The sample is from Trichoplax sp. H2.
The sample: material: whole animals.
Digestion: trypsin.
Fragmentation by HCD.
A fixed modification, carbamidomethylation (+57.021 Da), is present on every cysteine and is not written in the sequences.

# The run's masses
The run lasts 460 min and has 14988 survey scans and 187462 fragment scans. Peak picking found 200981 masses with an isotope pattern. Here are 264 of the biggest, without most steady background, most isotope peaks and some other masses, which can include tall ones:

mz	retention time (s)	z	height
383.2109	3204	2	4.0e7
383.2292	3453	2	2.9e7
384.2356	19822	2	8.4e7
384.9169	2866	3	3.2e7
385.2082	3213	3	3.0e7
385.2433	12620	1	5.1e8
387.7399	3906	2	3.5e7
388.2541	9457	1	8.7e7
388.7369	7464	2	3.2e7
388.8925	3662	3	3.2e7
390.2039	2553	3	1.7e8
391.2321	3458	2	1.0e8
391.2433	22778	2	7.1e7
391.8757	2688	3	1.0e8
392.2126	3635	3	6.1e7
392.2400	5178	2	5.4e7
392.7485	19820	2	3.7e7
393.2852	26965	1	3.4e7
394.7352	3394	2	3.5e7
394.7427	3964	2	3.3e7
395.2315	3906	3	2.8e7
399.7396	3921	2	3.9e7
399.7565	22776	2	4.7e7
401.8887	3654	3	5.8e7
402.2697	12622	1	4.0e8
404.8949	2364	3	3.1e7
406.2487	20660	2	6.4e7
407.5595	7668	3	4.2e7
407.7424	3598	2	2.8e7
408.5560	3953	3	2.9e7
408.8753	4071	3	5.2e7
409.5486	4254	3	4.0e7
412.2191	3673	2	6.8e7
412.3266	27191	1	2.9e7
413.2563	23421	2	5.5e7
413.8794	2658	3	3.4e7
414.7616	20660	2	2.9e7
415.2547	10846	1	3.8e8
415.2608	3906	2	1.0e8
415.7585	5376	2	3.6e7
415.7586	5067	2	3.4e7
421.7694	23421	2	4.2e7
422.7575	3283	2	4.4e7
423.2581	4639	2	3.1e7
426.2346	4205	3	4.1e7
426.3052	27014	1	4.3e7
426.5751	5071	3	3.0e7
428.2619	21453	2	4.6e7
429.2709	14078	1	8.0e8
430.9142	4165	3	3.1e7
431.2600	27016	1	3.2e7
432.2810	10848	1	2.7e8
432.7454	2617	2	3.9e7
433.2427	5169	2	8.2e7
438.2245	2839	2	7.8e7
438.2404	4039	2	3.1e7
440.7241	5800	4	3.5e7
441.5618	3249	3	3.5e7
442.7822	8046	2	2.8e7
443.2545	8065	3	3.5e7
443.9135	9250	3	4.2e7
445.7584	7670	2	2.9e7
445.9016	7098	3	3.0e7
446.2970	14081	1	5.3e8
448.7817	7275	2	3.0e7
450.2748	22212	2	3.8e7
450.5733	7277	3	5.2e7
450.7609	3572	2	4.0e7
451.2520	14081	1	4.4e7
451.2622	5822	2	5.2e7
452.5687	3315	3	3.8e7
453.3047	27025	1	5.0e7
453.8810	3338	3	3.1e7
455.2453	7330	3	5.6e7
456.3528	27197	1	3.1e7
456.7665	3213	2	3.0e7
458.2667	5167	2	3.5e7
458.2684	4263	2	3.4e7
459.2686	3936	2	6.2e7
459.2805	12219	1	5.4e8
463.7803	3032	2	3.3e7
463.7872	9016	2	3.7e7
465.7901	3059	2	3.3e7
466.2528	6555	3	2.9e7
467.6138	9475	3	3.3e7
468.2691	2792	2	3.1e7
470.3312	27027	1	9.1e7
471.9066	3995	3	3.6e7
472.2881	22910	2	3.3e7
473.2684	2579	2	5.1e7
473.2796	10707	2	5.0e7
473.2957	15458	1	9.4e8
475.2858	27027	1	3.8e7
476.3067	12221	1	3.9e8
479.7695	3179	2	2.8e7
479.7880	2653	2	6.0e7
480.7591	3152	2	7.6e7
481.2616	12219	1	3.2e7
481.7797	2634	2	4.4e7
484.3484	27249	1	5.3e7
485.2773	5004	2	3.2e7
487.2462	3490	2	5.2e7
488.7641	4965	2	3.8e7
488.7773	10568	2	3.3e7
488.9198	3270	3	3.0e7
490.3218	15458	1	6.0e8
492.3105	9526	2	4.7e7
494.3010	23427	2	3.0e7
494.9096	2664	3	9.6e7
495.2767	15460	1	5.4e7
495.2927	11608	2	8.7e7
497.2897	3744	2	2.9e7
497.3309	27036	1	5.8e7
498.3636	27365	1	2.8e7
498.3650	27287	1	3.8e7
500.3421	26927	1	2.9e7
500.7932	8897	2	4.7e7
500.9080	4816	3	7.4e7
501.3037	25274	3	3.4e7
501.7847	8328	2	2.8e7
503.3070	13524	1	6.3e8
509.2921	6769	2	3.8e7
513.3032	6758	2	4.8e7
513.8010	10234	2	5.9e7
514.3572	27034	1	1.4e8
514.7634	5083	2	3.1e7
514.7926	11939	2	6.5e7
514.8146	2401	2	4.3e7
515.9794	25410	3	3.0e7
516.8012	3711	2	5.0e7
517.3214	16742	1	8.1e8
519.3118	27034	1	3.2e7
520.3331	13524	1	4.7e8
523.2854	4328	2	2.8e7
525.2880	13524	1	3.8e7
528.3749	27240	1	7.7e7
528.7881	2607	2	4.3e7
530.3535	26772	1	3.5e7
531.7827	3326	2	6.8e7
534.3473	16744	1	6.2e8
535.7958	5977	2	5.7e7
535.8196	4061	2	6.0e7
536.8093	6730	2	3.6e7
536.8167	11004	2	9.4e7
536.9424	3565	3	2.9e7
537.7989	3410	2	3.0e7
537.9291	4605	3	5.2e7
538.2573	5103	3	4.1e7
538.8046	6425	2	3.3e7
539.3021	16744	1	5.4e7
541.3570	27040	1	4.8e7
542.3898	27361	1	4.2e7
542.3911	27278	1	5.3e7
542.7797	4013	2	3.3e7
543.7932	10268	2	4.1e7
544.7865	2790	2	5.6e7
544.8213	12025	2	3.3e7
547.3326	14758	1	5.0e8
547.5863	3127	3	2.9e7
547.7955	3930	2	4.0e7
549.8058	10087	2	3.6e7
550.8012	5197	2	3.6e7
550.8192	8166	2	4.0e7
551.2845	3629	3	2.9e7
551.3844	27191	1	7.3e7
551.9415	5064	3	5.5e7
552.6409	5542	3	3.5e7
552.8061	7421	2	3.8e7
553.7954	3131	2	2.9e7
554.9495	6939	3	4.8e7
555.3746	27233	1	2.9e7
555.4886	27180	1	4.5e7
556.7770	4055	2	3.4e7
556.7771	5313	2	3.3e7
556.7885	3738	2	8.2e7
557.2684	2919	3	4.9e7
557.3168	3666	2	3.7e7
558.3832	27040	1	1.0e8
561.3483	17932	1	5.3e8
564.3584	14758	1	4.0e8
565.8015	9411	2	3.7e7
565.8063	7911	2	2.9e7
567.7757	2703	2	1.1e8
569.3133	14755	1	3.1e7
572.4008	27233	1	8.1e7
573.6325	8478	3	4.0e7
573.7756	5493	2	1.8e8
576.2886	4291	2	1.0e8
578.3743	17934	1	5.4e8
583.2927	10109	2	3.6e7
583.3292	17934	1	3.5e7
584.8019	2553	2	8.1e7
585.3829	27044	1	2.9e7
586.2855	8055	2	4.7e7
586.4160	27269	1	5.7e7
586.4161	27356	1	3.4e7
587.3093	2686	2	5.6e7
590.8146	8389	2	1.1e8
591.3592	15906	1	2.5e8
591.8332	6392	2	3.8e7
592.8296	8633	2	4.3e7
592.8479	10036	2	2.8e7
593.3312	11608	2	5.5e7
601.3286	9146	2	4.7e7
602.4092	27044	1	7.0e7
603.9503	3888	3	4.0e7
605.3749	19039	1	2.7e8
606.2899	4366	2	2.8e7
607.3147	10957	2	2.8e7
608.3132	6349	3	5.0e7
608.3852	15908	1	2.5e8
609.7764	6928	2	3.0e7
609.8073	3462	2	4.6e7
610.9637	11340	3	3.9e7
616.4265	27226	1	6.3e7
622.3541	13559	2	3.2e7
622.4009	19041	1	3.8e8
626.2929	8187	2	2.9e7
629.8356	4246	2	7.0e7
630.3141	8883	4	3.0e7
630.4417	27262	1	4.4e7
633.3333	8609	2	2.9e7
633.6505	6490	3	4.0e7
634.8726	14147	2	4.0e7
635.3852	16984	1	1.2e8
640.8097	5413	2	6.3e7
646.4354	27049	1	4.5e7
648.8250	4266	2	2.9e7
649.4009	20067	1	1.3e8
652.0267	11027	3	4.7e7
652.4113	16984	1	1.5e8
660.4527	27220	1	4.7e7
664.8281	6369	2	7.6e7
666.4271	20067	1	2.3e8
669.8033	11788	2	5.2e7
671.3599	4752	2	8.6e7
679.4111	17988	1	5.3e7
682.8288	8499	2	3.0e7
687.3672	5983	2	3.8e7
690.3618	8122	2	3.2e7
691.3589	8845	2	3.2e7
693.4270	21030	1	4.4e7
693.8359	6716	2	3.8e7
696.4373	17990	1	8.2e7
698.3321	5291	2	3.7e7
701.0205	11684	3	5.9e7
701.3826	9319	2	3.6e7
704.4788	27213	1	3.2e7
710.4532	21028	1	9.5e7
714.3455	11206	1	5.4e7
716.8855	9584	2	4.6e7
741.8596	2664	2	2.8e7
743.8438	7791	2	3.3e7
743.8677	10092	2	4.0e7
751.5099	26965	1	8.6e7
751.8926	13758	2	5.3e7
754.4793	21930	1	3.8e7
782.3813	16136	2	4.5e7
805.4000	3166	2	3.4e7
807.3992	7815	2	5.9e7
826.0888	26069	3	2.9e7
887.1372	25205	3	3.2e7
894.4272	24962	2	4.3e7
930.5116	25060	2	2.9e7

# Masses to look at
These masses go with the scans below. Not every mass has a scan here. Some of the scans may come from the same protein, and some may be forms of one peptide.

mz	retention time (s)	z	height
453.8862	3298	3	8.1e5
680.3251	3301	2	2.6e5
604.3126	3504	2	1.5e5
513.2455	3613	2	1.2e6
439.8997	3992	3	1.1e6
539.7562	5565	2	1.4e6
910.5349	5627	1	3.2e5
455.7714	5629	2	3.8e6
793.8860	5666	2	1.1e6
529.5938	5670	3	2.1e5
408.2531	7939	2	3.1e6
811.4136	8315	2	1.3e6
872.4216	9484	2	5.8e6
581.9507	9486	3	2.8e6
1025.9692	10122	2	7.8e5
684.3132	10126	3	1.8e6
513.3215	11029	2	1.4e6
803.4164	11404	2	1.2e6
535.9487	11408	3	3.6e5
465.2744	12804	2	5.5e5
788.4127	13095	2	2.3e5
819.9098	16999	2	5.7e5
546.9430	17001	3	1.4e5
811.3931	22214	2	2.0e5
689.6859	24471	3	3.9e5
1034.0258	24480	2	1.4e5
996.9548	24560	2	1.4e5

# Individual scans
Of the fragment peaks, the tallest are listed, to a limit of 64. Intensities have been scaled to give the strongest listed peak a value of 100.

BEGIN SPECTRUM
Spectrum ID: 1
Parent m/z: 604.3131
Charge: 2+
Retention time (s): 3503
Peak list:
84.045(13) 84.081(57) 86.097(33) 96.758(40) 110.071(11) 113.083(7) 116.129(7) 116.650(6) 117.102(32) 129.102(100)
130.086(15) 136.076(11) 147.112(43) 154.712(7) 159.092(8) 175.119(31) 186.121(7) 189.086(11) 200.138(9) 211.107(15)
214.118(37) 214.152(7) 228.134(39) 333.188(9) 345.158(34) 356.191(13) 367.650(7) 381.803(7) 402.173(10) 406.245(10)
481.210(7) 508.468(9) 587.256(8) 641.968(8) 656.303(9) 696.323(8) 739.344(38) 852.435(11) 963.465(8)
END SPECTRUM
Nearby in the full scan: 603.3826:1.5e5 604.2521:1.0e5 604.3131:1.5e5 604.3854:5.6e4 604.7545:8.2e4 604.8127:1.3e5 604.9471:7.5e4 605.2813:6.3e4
Call: VQQIMSDMKK 90%
Protein: Maltase (TRIADDRAFT_26932, B3RZE9, Trichoplax adhaerens)
Peak labels:
* 147.112 = y1
* 406.245 = y3
* 739.344 = y6
* 852.435 = y7
* 228.134 = b2
* 356.191 = b3
* 129.102 = y1-H2O
* 130.086 = y1-NH3
* 963.465 = y8-NH3
* 211.107 = b2-NH3
* 200.138 = a2
* 84.045 = immonium Q-NH3
* 84.081 = immonium K-NH3
* 86.097 = immonium L/I

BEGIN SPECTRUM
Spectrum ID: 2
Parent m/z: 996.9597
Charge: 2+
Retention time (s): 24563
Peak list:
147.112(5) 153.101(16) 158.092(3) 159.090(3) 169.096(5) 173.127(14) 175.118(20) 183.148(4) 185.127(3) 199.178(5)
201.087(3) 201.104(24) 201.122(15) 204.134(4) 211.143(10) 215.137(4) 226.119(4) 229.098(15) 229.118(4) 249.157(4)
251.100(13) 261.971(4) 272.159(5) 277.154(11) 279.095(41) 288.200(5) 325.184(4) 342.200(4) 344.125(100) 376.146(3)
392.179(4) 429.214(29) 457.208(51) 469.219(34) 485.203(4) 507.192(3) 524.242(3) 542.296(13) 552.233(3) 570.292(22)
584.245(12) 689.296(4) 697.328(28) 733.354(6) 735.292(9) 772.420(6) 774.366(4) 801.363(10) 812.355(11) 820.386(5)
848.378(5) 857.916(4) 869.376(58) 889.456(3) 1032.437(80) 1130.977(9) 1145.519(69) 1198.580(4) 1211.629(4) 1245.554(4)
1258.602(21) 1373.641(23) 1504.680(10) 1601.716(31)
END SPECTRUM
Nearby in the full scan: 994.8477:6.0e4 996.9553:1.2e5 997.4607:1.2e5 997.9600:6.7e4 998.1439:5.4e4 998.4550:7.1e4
Call: YDIPMDILYGDIDYMR 99%
Protein: Maltase (TRIADDRAFT_26932, B3RZE9, Trichoplax adhaerens)
Peak labels:
* 175.118 = y1
* 469.219 = y3
* 584.245 = y4
* 697.328 = y5
* 812.355 = y6
* 869.376 = y7
* 1032.437 = y8
* 1145.519 = y9
* 1258.602 = y10
* 1373.641 = y11
* 1504.680 = y12
* 1601.716 = y13
* 801.363 = y13++
* 279.095 = b2
* 392.179 = b3
* 735.292 = b6
* 848.378 = b7
* 158.092 = y1-NH3
* 251.100 = a2
* 820.386 = a7
* 183.148 = IP-CO internal
* 201.104 = PM-CO internal
* 201.122 = DI-CO internal
* 211.143 = IP internal
* 229.098 = PM internal
* 229.118 = DI internal
* 249.157 = LY-CO internal
* 277.154 = LY internal
* 342.200 = DIL internal
* 344.125 = PMD internal
* 457.208 = DIPM internal
* 570.292 = PMDIL internal
* 733.354 = PMDILY internal

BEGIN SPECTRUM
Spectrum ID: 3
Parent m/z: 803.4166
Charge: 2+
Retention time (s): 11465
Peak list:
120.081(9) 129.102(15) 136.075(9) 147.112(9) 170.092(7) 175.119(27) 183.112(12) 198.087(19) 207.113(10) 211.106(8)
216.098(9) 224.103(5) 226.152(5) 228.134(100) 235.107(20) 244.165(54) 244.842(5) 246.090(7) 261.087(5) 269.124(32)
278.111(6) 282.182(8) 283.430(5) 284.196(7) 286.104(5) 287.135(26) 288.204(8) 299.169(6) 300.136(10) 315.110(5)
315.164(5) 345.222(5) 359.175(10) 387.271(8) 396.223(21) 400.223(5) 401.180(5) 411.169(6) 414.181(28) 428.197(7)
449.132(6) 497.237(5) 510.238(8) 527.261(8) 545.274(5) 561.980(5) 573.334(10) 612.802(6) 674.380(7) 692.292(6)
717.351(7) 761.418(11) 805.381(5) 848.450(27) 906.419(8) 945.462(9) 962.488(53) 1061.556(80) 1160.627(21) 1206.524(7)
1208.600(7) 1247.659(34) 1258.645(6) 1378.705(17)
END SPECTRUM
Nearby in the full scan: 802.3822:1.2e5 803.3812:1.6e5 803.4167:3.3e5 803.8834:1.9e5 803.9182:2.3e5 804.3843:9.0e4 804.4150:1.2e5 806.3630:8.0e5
Call: INMSVVNSSTGEVLR 99%
Protein: UBC core domain-containing protein (TRIADDRAFT_63282, B3RVT1, Trichoplax adhaerens)
Peak labels:
* 175.119 = y1
* 288.204 = y2
* 387.271 = y3
* 573.334 = y5
* 674.380 = y6
* 761.418 = y7
* 848.450 = y8
* 962.488 = y9
* 1061.556 = y10
* 1160.627 = y11
* 1247.659 = y12
* 1378.705 = y13
* 228.134 = b2
* 359.175 = b3
* 545.274 = b5
* 945.462 = y9-NH3
* 211.106 = b2-NH3
* 428.197 = b4-H2O
* 527.261 = b5-H2O
* 246.090 = NM internal

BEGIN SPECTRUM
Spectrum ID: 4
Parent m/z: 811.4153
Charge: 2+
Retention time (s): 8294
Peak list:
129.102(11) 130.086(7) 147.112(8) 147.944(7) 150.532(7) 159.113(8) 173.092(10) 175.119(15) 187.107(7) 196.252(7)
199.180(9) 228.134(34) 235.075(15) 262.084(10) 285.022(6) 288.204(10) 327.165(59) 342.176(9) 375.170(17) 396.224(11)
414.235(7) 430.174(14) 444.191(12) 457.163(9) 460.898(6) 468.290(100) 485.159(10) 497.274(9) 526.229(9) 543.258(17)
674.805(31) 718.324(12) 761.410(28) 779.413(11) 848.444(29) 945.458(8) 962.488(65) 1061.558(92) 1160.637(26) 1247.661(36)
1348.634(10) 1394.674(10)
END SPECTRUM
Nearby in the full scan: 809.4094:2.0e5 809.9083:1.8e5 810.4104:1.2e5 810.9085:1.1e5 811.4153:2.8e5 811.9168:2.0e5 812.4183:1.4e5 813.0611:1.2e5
Compared with scan 3, this peptide measures about 16.00 Da heavier. Recurring here: that scan's y1, y2, y7, y8, y9, y10, y11 and y12. Moved by the same mass: scan 3's b3 to 375.170, y13 to 1394.674.
Call: INM[Oxidation]SVVNSSTGEVLR 99%
Protein: UBC core domain-containing protein (TRIADDRAFT_63282, B3RVT1, Trichoplax adhaerens)
Peak labels:
* 175.119 = y1
* 288.204 = y2
* 761.410 = y7
* 848.444 = y8
* 962.488 = y9
* 1061.558 = y10
* 1160.637 = y11
* 1247.661 = y12
* 1394.674 = y13
* 228.134 = b2
* 375.170 = b3
* 945.458 = y9-NH3
* 444.191 = b4-H2O
* 497.274 = b5-CH4SO
* 543.258 = b5-H2O
* 779.413 = precursor-CH4SO++
* 159.113 = SV-CO internal
* 187.107 = SV internal
* 235.075 = M[Oxidation]S internal
* 262.084 = NM[Oxidation] internal

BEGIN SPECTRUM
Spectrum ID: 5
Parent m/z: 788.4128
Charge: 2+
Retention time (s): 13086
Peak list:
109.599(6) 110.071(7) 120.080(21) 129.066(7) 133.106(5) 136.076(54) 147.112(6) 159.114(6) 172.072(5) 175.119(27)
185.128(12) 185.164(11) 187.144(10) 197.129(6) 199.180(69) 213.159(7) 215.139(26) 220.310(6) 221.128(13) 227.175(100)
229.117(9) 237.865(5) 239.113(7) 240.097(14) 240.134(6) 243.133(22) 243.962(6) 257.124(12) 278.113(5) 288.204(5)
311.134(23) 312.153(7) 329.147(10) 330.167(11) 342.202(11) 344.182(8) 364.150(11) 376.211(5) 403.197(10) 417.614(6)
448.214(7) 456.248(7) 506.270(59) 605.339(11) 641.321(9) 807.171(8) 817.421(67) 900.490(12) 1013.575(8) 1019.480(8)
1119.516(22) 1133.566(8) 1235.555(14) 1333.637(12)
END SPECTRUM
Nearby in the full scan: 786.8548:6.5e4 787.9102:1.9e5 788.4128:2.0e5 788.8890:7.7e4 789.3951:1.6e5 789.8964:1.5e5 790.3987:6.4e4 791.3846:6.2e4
Call: LLIDTSDPDVPAYR picked at isotope +1 90%
Protein: Metallo-beta-lactamase domain-containing protein (TRIADDRAFT_31980, B3SA45, Trichoplax adhaerens)
Peak labels:
* 175.119 = y1
* 506.270 = y4
* 605.339 = y5
* 817.421 = y7
* 1019.480 = y9
* 1235.555 = y11
* 227.175 = b2
* 199.180 = a2
* 197.129 = VP internal
* 229.117 = ID internal
* 312.153 = PDV internal
* 330.167 = IDT internal
* 342.202 = LID internal
* 136.076 = immonium Y

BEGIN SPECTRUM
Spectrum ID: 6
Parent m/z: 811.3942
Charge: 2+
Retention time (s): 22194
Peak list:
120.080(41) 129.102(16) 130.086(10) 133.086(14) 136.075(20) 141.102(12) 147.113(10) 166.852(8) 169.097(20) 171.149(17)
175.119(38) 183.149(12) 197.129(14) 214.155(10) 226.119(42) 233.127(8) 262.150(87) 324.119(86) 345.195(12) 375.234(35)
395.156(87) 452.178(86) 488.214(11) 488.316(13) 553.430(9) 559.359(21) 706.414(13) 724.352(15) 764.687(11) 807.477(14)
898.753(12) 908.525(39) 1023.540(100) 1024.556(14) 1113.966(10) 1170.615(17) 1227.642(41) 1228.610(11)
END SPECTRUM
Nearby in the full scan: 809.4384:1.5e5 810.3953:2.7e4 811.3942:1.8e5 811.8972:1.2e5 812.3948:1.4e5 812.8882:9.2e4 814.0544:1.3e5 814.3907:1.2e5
Call: [Gln->pyro-Glu]-QDPAGFDTTFALISR 99%
Protein: Maltase (TRIADDRAFT_26932, B3RZE9, Trichoplax adhaerens)
Peak labels:
* 175.119 = y1
* 262.150 = y2
* 375.234 = y3
* 488.316 = y4
* 559.359 = y5
* 706.414 = y6
* 807.477 = y7
* 908.525 = y8
* 1023.540 = y9
* 1170.615 = y10
* 1227.642 = y11
* 324.119 = b3
* 395.156 = b4
* 452.178 = b5
* 141.102 = PA-CO internal
* 169.097 = PA internal
* 226.119 = PAG internal
* 488.214 = PAGFD internal
* 120.080 = immonium F

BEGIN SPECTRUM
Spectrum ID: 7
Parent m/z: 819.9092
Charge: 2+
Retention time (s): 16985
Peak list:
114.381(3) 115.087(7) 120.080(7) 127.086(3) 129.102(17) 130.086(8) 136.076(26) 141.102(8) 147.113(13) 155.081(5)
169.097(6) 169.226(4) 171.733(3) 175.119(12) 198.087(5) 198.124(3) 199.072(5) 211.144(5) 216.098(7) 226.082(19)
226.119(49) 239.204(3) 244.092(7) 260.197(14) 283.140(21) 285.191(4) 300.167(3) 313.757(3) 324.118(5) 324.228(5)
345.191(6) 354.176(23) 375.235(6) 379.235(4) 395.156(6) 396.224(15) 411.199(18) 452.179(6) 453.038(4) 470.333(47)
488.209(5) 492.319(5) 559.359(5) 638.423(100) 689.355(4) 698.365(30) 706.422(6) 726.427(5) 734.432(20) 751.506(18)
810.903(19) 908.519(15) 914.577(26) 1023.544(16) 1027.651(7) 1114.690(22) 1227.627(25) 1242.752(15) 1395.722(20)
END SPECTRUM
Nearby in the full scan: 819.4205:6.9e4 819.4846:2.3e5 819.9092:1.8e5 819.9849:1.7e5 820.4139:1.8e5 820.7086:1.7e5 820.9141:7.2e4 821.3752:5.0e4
Relative to scan 6, this peptide measures about 17.03 Da heavier. Shared peaks include scan 6's y1, y3, y5, y6, y8, y9 and y11.
Call: QDPAGFDTTFALISR 99%
Protein: Maltase (TRIADDRAFT_26932, B3RZE9, Trichoplax adhaerens)
Peak labels:
* 175.119 = y1
* 375.235 = y3
* 559.359 = y5
* 706.422 = y6
* 908.519 = y8
* 1023.544 = y9
* 1227.627 = y11
* 1395.722 = y13
* 698.365 = y13++
* 244.092 = b2
* 689.355 = y13-H2O++
* 226.082 = b2-H2O
* 324.118 = b3-NH3
* 395.156 = b4-NH3
* 452.179 = b5-NH3
* 216.098 = a2
* 810.903 = precursor-H2O++
* 226.119 = PAG internal
* 488.209 = PAGFD internal
* 120.080 = immonium F
Probable second peptide in the scan: IGPQQSLYIPAPLLK [z=2] - y1 147.113, y2 260.197, b4 396.224, y4 470.333, y6 638.423, y7 751.506, y9 1027.651, y10 1114.690

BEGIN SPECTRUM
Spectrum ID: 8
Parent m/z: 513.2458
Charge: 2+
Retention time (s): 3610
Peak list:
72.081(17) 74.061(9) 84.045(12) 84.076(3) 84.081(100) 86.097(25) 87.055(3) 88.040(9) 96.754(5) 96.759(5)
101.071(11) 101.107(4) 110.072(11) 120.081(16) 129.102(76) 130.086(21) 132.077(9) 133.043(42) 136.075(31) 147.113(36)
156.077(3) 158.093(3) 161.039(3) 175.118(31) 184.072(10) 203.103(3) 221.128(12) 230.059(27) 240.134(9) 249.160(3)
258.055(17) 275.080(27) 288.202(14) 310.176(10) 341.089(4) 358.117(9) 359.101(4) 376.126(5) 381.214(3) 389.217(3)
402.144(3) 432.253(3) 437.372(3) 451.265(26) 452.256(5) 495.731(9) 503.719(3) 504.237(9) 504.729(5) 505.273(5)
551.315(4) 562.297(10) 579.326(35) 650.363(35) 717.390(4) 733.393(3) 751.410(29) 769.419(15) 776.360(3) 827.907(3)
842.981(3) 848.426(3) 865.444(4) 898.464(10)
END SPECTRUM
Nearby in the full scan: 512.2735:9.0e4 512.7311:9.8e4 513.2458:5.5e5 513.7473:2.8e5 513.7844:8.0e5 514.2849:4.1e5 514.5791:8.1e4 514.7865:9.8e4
Call: CNTAQYLR 99%
Protein: Maltase (TRIADDRAFT_26932, B3RZE9, Trichoplax adhaerens)
Peak labels:
* 175.118 = y1
* 288.202 = y2
* 451.265 = y3
* 579.326 = y4
* 650.363 = y5
* 751.410 = y6
* 865.444 = y7
* 275.080 = b2
* 376.126 = b3
* 158.093 = y1-NH3
* 562.297 = y4-NH3
* 733.393 = y6-H2O
* 848.426 = y7-NH3
* 258.055 = b2-NH3
* 358.117 = b3-H2O
* 359.101 = b3-NH3
* 133.043 = a1
* 504.237 = precursor-H2O++
* 504.729 = precursor-NH3++
* 74.061 = immonium T
* 84.045 = immonium Q-NH3
* 86.097 = immonium L/I
* 87.055 = immonium N
* 101.071 = immonium Q
* 136.075 = immonium Y
Probable second peptide in the scan: KEAFVAAYK [z=2] - y1 147.113, y2 310.176, y3 381.214, y5 551.315, b7 717.390, y7 769.419, y8 898.464

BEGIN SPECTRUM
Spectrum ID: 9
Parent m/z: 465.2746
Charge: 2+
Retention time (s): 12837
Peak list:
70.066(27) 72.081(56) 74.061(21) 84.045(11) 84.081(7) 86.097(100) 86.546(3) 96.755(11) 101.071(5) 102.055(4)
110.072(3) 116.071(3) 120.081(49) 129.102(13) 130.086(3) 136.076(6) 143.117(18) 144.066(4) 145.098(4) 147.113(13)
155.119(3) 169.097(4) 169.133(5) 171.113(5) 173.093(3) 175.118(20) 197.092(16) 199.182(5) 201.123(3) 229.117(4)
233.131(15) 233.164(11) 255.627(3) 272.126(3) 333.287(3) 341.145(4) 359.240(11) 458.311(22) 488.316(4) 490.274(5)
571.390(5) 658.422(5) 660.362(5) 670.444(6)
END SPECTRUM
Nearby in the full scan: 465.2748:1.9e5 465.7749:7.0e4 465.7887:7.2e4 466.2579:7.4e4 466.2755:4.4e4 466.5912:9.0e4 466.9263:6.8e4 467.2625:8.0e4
Call: [Acetyl]-TAGSLVALR 99%
Protein: Metallo-beta-lactamase domain-containing protein (TRIADDRAFT_31980, B3SA45, Trichoplax adhaerens)
Peak labels:
* 175.118 = y1
* 359.240 = y3
* 458.311 = y4
* 571.390 = y5
* 658.422 = y6
* 144.066 = b1
* 272.126 = b3
* 197.092 = b2-H2O
* 341.145 = b4-H2O
* 116.071 = a1
* 143.117 = VA-CO internal
* 171.113 = VA internal
* 201.123 = SL internal
* 72.081 = immonium V
* 74.061 = immonium T
* 86.097 = immonium L/I

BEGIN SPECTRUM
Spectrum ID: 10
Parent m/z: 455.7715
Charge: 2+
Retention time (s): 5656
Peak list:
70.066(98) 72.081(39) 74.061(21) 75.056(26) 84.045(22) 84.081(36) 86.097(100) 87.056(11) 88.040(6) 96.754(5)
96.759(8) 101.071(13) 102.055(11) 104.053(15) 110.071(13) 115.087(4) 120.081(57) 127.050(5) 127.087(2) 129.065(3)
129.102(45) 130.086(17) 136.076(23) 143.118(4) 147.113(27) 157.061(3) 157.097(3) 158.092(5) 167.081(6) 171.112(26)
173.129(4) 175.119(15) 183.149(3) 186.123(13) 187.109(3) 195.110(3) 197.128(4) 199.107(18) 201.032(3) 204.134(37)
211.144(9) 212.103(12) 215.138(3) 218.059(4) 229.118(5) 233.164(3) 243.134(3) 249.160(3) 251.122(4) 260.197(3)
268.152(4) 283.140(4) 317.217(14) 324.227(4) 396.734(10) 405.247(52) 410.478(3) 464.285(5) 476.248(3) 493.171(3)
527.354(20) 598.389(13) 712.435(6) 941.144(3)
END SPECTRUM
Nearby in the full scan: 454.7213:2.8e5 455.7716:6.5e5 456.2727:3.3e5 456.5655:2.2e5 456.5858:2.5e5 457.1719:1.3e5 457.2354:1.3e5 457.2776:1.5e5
Call: TPNAPLIGK 99%
Protein: Maltase (TRIADDRAFT_26932, B3RZE9, Trichoplax adhaerens)
Peak labels:
* 147.113 = y1
* 204.134 = y2
* 317.217 = y3
* 527.354 = y5
* 598.389 = y6
* 712.435 = y7
* 405.247 = y8++
* 199.107 = b2
* 129.102 = y1-H2O
* 130.086 = y1-NH3
* 186.123 = y2-H2O
* 187.109 = y2-NH3
* 396.734 = y8-NH3++
* 74.061 = a1
* 171.112 = a2
* 183.149 = PL-CO internal
* 211.144 = PL internal
* 212.103 = PN internal
* 283.140 = PNA internal
* 324.227 = PLI internal
* 70.066 = immonium P
* 84.081 = immonium K-NH3
* 86.097 = immonium L/I
* 87.056 = immonium N

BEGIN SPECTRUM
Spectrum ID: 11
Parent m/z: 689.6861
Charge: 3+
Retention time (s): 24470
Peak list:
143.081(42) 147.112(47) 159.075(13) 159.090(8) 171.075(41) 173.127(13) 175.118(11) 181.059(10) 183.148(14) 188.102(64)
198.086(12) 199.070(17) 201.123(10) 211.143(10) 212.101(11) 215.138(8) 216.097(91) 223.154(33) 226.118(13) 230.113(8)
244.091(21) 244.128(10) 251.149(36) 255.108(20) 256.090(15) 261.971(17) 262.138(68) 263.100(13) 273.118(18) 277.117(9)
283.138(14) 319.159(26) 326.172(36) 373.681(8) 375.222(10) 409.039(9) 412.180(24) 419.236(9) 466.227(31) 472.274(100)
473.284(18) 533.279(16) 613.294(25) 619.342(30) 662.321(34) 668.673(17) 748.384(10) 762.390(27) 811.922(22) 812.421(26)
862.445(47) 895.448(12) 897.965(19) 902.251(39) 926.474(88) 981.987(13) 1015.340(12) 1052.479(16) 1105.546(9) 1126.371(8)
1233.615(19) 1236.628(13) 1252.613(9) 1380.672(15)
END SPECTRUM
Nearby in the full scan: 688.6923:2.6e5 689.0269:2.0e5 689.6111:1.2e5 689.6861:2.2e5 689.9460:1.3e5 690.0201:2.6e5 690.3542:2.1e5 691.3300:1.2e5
Call: NTGATVMRPLMFEFPLDK 99%
Protein: Maltase (TRIADDRAFT_26932, B3RZE9, Trichoplax adhaerens)
Peak labels:
* 147.112 = y1
* 262.138 = y2
* 375.222 = y3
* 472.274 = y4
* 619.342 = y5
* 748.384 = y6
* 895.448 = y7
* 1236.628 = y10
* 762.390 = y12++
* 811.922 = y13++
* 862.445 = y14++
* 897.965 = y15++
* 926.474 = y16++
* 216.097 = b2
* 273.118 = b3
* 244.128 = y2-H2O
* 198.086 = b2-H2O
* 199.070 = b2-NH3
* 255.108 = b3-H2O
* 256.090 = b3-NH3
* 188.102 = a2
* 159.075 = TG internal
* 173.127 = TV-CO internal
* 183.148 = PL-CO internal
* 201.123 = TV internal
* 211.143 = PL internal
* 212.101 = TGA-H2O internal
* 230.113 = TGA internal
* 277.117 = FE internal
* 326.172 = PLD internal
* 812.421 = y13++ 13C

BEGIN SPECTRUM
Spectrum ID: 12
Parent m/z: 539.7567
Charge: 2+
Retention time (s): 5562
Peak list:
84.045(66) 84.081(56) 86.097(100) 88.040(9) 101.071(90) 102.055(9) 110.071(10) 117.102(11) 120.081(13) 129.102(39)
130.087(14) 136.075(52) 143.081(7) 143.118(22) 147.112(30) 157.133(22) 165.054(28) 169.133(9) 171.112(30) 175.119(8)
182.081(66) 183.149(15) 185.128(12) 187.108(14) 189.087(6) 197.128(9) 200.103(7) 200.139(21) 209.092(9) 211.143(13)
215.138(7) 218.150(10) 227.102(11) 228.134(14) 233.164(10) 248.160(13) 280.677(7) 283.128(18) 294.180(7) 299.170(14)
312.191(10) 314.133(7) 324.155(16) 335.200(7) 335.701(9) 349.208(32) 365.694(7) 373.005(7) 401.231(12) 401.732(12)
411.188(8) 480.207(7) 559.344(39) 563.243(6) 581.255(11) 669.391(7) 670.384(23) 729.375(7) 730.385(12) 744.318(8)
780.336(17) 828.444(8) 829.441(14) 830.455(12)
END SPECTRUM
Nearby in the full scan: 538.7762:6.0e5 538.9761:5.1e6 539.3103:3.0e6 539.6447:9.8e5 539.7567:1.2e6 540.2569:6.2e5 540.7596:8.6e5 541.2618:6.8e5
Call: VAQPPESSTY 90%
Protein: UBC core domain-containing protein (TRIADDRAFT_63282, B3RVT1, Trichoplax adhaerens)
Peak labels:
* 182.081 = y1
* 283.128 = y2
* 780.336 = y7
* 171.112 = b2
* 299.170 = b3
* 143.118 = a2
* 84.045 = immonium E-H2O
* 101.071 = immonium Q
* 102.055 = immonium E
* 136.075 = immonium Y
Probable second peptide in the scan: KKELDDVVQPITTK [z=3] - y1 147.112, y2 248.160, y3 349.208, y5 559.344, b6 729.375, b7 828.444

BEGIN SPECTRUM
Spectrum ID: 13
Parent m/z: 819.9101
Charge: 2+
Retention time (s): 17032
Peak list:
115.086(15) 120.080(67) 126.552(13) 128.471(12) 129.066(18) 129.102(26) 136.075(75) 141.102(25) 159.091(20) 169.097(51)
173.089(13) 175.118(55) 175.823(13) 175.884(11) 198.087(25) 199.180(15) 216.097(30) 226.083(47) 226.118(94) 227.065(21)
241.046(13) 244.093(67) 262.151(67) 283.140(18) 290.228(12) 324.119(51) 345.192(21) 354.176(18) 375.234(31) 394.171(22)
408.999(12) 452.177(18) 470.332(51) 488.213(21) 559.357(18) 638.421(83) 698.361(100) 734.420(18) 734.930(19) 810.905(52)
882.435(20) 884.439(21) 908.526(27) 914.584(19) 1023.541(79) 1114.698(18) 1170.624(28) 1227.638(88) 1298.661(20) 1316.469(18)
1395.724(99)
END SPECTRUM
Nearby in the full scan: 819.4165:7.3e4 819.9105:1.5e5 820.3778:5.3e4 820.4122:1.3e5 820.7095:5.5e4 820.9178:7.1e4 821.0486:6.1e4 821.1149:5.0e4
The same precursor as scan 7. Recurring here: scan 7's y1, y3, y5, y8, y9, y11, y13 and y13++.
Call: QDPAGFDTTFALISR 99%
Protein: Maltase (TRIADDRAFT_26932, B3RZE9, Trichoplax adhaerens)
Peak labels:
* 175.118 = y1
* 262.151 = y2
* 375.234 = y3
* 559.357 = y5
* 908.526 = y8
* 1023.541 = y9
* 1170.624 = y10
* 1227.638 = y11
* 1298.661 = y12
* 1395.724 = y13
* 698.361 = y13++
* 244.093 = b2
* 226.083 = b2-H2O
* 227.065 = b2-NH3
* 324.119 = b3-NH3
* 394.171 = b4-H2O
* 452.177 = b5-NH3
* 216.097 = a2
* 810.905 = precursor-H2O++
* 129.066 = AG internal
* 141.102 = PA-CO internal
* 169.097 = PA internal
* 226.118 = PAG internal
* 488.213 = PAGFD internal
* 120.080 = immonium F

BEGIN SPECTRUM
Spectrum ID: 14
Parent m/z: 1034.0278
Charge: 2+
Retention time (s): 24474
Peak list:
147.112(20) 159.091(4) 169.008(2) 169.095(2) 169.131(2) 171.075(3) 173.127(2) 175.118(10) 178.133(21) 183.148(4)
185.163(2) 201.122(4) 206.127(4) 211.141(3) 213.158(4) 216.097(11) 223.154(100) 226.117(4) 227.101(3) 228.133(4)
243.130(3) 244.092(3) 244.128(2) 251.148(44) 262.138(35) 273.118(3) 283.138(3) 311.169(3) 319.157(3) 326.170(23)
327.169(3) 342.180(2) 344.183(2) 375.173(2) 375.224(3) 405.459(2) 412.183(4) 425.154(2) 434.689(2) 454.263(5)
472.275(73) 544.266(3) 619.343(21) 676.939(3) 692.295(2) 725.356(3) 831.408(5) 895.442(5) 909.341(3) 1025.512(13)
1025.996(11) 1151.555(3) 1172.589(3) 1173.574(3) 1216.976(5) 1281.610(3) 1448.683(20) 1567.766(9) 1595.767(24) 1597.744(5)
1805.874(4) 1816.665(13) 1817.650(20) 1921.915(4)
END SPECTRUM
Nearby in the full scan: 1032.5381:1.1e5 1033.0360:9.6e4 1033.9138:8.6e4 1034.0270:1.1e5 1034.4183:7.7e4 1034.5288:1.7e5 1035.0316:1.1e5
The same neutral mass as scan 11, in a different charge state and at about the same time. Recurring here: that scan's b2, b3, y1, y2, y3, y4, y5 and y7.
Call: NTGATVMRPLMFEFPLDK 99%
Protein: Maltase (TRIADDRAFT_26932, B3RZE9, Trichoplax adhaerens)
Peak labels:
* 147.112 = y1
* 262.138 = y2
* 375.224 = y3
* 472.275 = y4
* 619.343 = y5
* 895.442 = y7
* 216.097 = b2
* 273.118 = b3
* 544.266 = b6
* 831.408 = b8
* 1172.589 = b11
* 1448.683 = b13
* 1595.767 = b14
* 1805.874 = b16
* 244.128 = y2-H2O
* 454.263 = y4-H2O
* 1567.766 = a14
* 1025.512 = precursor-NH3++
* 173.127 = TV-CO internal
* 183.148 = PL-CO internal
* 201.122 = TV internal
* 211.141 = PL internal
* 326.170 = PLD internal
* 342.180 = PLM internal

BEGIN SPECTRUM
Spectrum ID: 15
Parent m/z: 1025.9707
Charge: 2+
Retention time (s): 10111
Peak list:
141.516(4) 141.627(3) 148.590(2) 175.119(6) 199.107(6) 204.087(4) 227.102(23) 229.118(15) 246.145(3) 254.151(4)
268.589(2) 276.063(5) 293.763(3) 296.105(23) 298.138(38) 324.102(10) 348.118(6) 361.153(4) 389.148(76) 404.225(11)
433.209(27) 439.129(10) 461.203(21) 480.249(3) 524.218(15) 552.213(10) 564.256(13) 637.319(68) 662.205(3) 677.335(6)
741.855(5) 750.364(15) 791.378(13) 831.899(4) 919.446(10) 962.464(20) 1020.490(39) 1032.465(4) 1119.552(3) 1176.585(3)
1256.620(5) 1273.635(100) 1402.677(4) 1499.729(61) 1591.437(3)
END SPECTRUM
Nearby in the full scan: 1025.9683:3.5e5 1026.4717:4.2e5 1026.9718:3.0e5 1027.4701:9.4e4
Call: IDCYPEPGVTQNLCTQR 99%
Protein: Maltase (TRIADDRAFT_26932, B3RZE9, Trichoplax adhaerens)
Peak labels:
* 175.119 = y1
* 404.225 = y3
* 564.256 = y4
* 677.335 = y5
* 791.378 = y6
* 919.446 = y7
* 1020.490 = y8
* 1119.552 = y9
* 1176.585 = y10
* 1273.635 = y11
* 637.319 = y11++
* 1402.677 = y12
* 1499.729 = y13
* 750.364 = y13++
* 831.899 = y14++
* 229.118 = b2
* 389.148 = b3
* 552.213 = b4
* 1256.620 = y11-NH3
* 741.855 = y13-NH3++
* 361.153 = a3
* 524.218 = a4
* 199.107 = PE-CO internal
* 227.102 = PE internal
* 254.151 = PGV internal
* 276.063 = DC internal
* 296.105 = CY-CO internal
* 324.102 = CY internal
* 439.129 = DCY internal

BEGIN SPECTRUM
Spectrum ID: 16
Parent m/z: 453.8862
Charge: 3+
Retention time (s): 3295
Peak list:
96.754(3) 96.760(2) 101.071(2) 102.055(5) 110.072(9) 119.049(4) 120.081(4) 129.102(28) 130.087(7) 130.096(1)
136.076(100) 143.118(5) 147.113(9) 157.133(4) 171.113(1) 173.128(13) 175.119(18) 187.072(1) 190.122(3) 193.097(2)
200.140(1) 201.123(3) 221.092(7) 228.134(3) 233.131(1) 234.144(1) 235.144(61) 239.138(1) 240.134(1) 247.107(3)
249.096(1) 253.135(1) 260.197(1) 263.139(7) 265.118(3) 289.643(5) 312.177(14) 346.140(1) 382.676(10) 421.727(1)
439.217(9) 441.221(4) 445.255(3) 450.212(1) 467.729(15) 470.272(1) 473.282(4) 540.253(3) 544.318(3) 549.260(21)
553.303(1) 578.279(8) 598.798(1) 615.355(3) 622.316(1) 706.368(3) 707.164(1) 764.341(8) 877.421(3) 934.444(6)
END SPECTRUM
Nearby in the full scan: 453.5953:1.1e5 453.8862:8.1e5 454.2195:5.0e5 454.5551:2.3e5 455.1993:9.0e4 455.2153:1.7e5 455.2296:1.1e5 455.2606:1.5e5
Call: YVYGLGEHEHR 99%
Protein: Maltase (TRIADDRAFT_26932, B3RZE9, Trichoplax adhaerens)
Peak labels:
* 175.119 = y1
* 312.177 = y2
* 441.221 = y3
* 578.279 = y4
* 289.643 = y4++
* 764.341 = y6
* 382.676 = y6++
* 877.421 = y7
* 439.217 = y7++
* 934.444 = y8
* 467.729 = y8++
* 549.260 = y9++
* 598.798 = y10++
* 263.139 = b2
* 540.253 = y9-H2O++
* 235.144 = a2
* 143.118 = GL-CO internal
* 171.113 = GL internal
* 187.072 = GE internal
* 193.097 = YG-CO internal
* 221.092 = YG internal
* 228.134 = GLG internal
* 102.055 = immonium E
* 110.072 = immonium H
* 136.076 = immonium Y

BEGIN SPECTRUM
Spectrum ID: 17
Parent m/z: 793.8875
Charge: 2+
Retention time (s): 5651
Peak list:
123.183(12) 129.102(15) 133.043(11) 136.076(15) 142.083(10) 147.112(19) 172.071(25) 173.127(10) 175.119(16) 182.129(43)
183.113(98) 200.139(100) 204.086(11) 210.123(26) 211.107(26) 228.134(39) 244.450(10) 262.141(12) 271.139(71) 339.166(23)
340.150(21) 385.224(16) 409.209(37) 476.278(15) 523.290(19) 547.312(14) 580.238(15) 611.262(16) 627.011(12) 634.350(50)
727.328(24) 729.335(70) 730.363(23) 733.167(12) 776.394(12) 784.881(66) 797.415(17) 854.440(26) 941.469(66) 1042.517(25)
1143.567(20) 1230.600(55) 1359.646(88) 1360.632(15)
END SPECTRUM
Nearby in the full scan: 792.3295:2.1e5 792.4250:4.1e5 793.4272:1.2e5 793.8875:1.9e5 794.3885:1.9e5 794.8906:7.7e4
Call: QVESTTSGYSATLSR 99%
Protein: Maltase (TRIADDRAFT_26932, B3RZE9, Trichoplax adhaerens)
Peak labels:
* 175.119 = y1
* 476.278 = y4
* 547.312 = y5
* 634.350 = y6
* 797.415 = y7
* 854.440 = y8
* 941.469 = y9
* 1042.517 = y10
* 1143.567 = y11
* 1230.600 = y12
* 1359.646 = y13
* 228.134 = b2
* 210.123 = b2-H2O
* 211.107 = b2-NH3
* 339.166 = b3-H2O
* 340.150 = b3-NH3
* 200.139 = a2
* 784.881 = precursor-H2O++
* 136.076 = immonium Y

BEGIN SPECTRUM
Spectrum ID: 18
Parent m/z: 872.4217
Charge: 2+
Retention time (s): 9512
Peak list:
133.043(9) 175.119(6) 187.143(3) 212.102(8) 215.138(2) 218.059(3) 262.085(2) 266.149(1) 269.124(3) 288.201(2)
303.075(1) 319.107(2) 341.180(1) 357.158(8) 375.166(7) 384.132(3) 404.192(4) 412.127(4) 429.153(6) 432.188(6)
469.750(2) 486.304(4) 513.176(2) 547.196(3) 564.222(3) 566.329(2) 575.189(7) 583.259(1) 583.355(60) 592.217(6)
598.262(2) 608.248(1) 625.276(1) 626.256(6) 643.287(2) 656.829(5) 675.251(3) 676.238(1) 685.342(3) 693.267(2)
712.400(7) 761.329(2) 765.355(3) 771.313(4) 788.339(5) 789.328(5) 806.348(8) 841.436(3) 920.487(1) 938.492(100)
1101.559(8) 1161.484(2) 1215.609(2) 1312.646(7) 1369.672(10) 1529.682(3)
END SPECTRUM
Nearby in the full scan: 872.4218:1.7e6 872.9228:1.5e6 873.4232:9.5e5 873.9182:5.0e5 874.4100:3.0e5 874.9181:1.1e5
Call: LTCGPNYPEEPPTIR 99%
Protein: UBC core domain-containing protein (TRIADDRAFT_63282, B3RVT1, Trichoplax adhaerens)
Peak labels:
* 175.119 = y1
* 288.201 = y2
* 486.304 = y4
* 583.355 = y5
* 712.400 = y6
* 841.436 = y7
* 938.492 = y8
* 469.750 = y8++
* 1101.559 = y9
* 1215.609 = y10
* 1312.646 = y11
* 656.829 = y11++
* 1369.672 = y12
* 685.342 = y12++
* 1529.682 = y13
* 765.355 = y13++
* 215.138 = b2
* 375.166 = b3
* 432.188 = b4
* 643.287 = b6
* 806.348 = b7
* 1161.484 = b10
* 566.329 = y5-NH3
* 920.487 = y8-H2O
* 357.158 = b3-H2O
* 625.276 = b6-H2O
* 626.256 = b6-NH3
* 788.339 = b7-H2O
* 789.328 = b7-NH3
* 187.143 = a2
* 404.192 = a4
* 212.102 = PN internal
* 218.059 = CG internal
* 262.085 = TC internal
* 269.124 = GPN internal
* 319.107 = TCG internal
* 429.153 = CGPN internal
* 133.043 = immonium C(cam)

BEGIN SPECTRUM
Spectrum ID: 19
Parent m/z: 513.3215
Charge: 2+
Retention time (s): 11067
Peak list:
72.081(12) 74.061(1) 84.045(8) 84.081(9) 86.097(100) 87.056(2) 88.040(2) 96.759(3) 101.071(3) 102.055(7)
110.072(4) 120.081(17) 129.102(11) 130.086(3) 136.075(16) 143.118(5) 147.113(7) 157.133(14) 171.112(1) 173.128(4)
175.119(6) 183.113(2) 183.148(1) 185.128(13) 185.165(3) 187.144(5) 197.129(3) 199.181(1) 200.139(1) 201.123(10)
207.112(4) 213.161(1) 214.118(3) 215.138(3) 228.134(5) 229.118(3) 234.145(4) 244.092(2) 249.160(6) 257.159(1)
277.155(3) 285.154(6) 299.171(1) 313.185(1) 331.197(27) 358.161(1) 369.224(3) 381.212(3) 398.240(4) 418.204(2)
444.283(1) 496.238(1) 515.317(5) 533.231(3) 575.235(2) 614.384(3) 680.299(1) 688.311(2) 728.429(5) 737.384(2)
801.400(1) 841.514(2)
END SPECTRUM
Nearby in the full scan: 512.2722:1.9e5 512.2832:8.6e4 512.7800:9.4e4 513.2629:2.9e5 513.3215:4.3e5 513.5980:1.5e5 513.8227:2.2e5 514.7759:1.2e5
Call: LAINVAIPSK 99%
Protein: Maltase (TRIADDRAFT_26932, B3RZE9, Trichoplax adhaerens)
Peak labels:
* 147.113 = y1
* 234.145 = y2
* 331.197 = y3
* 444.283 = y4
* 515.317 = y5
* 614.384 = y6
* 728.429 = y7
* 841.514 = y8
* 185.128 = b2
* 129.102 = y1-H2O
* 130.086 = y1-NH3
* 313.185 = y3-H2O
* 249.160 = y5-H2O++
* 157.133 = a2
* 143.118 = VA-CO internal
* 171.112 = VA internal
* 200.139 = IN-CO internal
* 214.118 = NV internal
* 228.134 = IN internal
* 285.154 = NVA internal
* 299.171 = AIN internal
* 398.240 = AINV internal
* 72.081 = immonium V
* 84.081 = immonium K-NH3
* 86.097 = immonium L/I
* 87.056 = immonium N
Probable second peptide in the scan: KSEDDLLLQDFSK [z=3] - y3 381.212, y4 496.238, b6 688.311, y6 737.384, b7 801.400

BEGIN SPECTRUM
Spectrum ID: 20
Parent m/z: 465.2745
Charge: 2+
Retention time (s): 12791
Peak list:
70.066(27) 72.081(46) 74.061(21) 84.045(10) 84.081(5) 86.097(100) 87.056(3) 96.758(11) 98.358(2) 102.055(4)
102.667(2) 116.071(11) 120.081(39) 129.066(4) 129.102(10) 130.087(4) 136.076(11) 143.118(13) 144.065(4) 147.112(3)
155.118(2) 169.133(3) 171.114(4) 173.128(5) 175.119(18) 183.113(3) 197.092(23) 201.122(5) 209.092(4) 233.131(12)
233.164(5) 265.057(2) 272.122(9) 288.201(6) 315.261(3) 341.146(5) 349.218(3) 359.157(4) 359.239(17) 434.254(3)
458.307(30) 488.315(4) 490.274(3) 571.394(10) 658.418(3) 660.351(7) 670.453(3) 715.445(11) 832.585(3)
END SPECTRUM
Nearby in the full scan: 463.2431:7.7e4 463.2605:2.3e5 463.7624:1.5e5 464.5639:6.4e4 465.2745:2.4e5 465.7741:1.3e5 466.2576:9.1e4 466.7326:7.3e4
Same precursor as scan 9. Shared peaks include scan 9's b1, b3, y1, y3, y4, y5 and y6.
Call: [Acetyl]-TAGSLVALR 99%
Protein: Metallo-beta-lactamase domain-containing protein (TRIADDRAFT_31980, B3SA45, Trichoplax adhaerens)
Peak labels:
* 175.119 = y1
* 288.201 = y2
* 359.239 = y3
* 458.307 = y4
* 571.394 = y5
* 658.418 = y6
* 715.445 = y7
* 144.065 = b1
* 272.122 = b3
* 359.157 = b4
* 349.218 = y7-H2O++
* 197.092 = b2-H2O
* 341.146 = b4-H2O
* 116.071 = a1
* 129.066 = AG internal
* 143.118 = VA-CO internal
* 171.114 = VA internal
* 173.128 = SL-CO internal
* 183.113 = SL-H2O internal
* 201.122 = SL internal
* 72.081 = immonium V
* 74.061 = immonium T
* 86.097 = immonium L/I

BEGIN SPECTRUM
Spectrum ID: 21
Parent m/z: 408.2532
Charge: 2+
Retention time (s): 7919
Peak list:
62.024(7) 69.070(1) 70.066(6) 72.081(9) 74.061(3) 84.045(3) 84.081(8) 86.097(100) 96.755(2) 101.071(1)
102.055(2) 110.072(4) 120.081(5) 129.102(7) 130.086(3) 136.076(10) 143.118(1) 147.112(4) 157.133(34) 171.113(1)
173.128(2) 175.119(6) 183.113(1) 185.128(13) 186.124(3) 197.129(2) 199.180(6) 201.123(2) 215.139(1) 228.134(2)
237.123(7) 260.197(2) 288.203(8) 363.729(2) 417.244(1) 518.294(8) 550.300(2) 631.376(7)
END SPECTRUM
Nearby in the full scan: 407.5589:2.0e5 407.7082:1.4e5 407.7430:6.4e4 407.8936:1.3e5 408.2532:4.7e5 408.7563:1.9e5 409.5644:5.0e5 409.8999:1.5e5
Call: ALLTELR 98%
Protein: UBC core domain-containing protein (TRIADDRAFT_63282, B3RVT1, Trichoplax adhaerens)
Peak labels:
* 175.119 = y1
* 288.203 = y2
* 417.244 = y3
* 518.294 = y4
* 631.376 = y5
* 185.128 = b2
* 363.729 = y6-H2O++
* 157.133 = a2
* 197.129 = LT-H2O internal
* 215.139 = LT internal
* 74.061 = immonium T
* 84.045 = immonium E-H2O
* 86.097 = immonium L/I
* 102.055 = immonium E

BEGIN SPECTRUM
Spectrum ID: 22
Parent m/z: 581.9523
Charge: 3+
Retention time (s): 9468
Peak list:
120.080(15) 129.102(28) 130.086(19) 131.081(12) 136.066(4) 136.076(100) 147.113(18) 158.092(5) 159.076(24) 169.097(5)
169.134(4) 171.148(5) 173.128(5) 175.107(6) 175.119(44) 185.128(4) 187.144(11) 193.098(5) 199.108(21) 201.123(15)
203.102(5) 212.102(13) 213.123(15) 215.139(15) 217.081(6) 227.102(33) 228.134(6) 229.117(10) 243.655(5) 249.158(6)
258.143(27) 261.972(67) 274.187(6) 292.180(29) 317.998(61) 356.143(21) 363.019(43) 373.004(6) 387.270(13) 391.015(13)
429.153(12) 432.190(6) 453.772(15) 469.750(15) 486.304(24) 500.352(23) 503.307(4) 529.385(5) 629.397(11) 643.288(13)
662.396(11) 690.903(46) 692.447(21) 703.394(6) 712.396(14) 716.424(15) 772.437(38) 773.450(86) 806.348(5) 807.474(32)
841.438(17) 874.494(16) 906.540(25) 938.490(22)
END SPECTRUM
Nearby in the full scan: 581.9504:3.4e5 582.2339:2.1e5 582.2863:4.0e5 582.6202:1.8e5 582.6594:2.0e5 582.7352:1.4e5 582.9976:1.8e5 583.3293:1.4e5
The same neutral mass as scan 18, at another charge. Shared peaks include that scan's b6, b7, y1, y4, y6, y7, y8 and y8++.
Call: LTCGPNYPEEPPTIR 99%
Protein: UBC core domain-containing protein (TRIADDRAFT_63282, B3RVT1, Trichoplax adhaerens)
Peak labels:
* 175.119 = y1
* 486.304 = y4
* 243.655 = y4++
* 292.180 = y5++
* 712.396 = y6
* 841.438 = y7
* 938.490 = y8
* 469.750 = y8++
* 215.139 = b2
* 432.190 = b4
* 643.288 = b6
* 806.348 = b7
* 158.092 = y1-NH3
* 187.144 = a2
* 356.143 = PEE internal
* 429.153 = CGPN internal
* 136.076 = immonium Y

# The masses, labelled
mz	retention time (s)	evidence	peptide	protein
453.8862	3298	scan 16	YVYGLGEHEHR	Maltase (B3RZE9)
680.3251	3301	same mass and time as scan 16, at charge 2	YVYGLGEHEHR	Maltase (B3RZE9)
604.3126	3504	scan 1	VQQIMSDMKK	Maltase (B3RZE9)
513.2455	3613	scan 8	CNTAQYLR	Maltase (B3RZE9)
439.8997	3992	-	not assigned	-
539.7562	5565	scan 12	VAQPPESSTY	UBC core domain-containing protein (B3RVT1)
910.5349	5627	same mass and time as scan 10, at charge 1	TPNAPLIGK	Maltase (B3RZE9)
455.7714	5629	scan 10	TPNAPLIGK	Maltase (B3RZE9)
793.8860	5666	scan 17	QVESTTSGYSATLSR	Maltase (B3RZE9)
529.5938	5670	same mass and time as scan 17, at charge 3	QVESTTSGYSATLSR	Maltase (B3RZE9)
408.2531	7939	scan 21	ALLTELR	UBC core domain-containing protein (B3RVT1)
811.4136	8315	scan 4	INM[Oxidation]SVVNSSTGEVLR	UBC core domain-containing protein (B3RVT1)
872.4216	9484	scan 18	LTCGPNYPEEPPTIR	UBC core domain-containing protein (B3RVT1)
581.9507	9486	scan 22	LTCGPNYPEEPPTIR	UBC core domain-containing protein (B3RVT1)
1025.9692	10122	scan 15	IDCYPEPGVTQNLCTQR	Maltase (B3RZE9)
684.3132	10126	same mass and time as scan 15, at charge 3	IDCYPEPGVTQNLCTQR	Maltase (B3RZE9)
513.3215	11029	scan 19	LAINVAIPSK	Maltase (B3RZE9)
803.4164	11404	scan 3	INMSVVNSSTGEVLR	UBC core domain-containing protein (B3RVT1)
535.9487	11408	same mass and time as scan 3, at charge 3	INMSVVNSSTGEVLR	UBC core domain-containing protein (B3RVT1)
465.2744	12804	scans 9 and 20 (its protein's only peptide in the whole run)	[Acetyl]-TAGSLVALR	Metallo-beta-lactamase domain-containing protein (B3SA45) (rests on one peptide)
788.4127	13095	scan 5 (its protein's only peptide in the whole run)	LLIDTSDPDVPAYR picked at isotope +1	Metallo-beta-lactamase domain-containing protein (B3SA45) (rests on one peptide)
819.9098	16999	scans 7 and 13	QDPAGFDTTFALISR	Maltase (B3RZE9)
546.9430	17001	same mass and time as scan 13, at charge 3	QDPAGFDTTFALISR	Maltase (B3RZE9)
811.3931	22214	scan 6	[Gln->pyro-Glu]-QDPAGFDTTFALISR	Maltase (B3RZE9)
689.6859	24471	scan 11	NTGATVMRPLMFEFPLDK	Maltase (B3RZE9)
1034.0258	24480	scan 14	NTGATVMRPLMFEFPLDK	Maltase (B3RZE9)
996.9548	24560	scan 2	YDIPMDILYGDIDYMR	Maltase (B3RZE9)

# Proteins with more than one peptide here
- Scans 1, 2, 6, 7, 8, 10, 11, 13, 14, 15, 16, 17 and 19: 10 peptides of Maltase (TRIADDRAFT_26932, B3RZE9, Trichoplax adhaerens). These scans cover residues 75-91, 121-143, 149-158, 239-249, 371-396, 460-468, 674-688 and 710-727 of its 990 residues.
- Scans 3, 4, 12, 18, 21 and 22: 4 peptides of UBC core domain-containing protein (TRIADDRAFT_63282, B3RVT1, Trichoplax adhaerens). These scans cover residues 66-80, 85-99, 116-122 and 133-142 of its 142 residues.
- Scans 5, 9 and 20: 2 peptides of Metallo-beta-lactamase domain-containing protein (TRIADDRAFT_31980, B3SA45, Trichoplax adhaerens). These scans cover residues 2-10 and 47-60 of its 290 residues.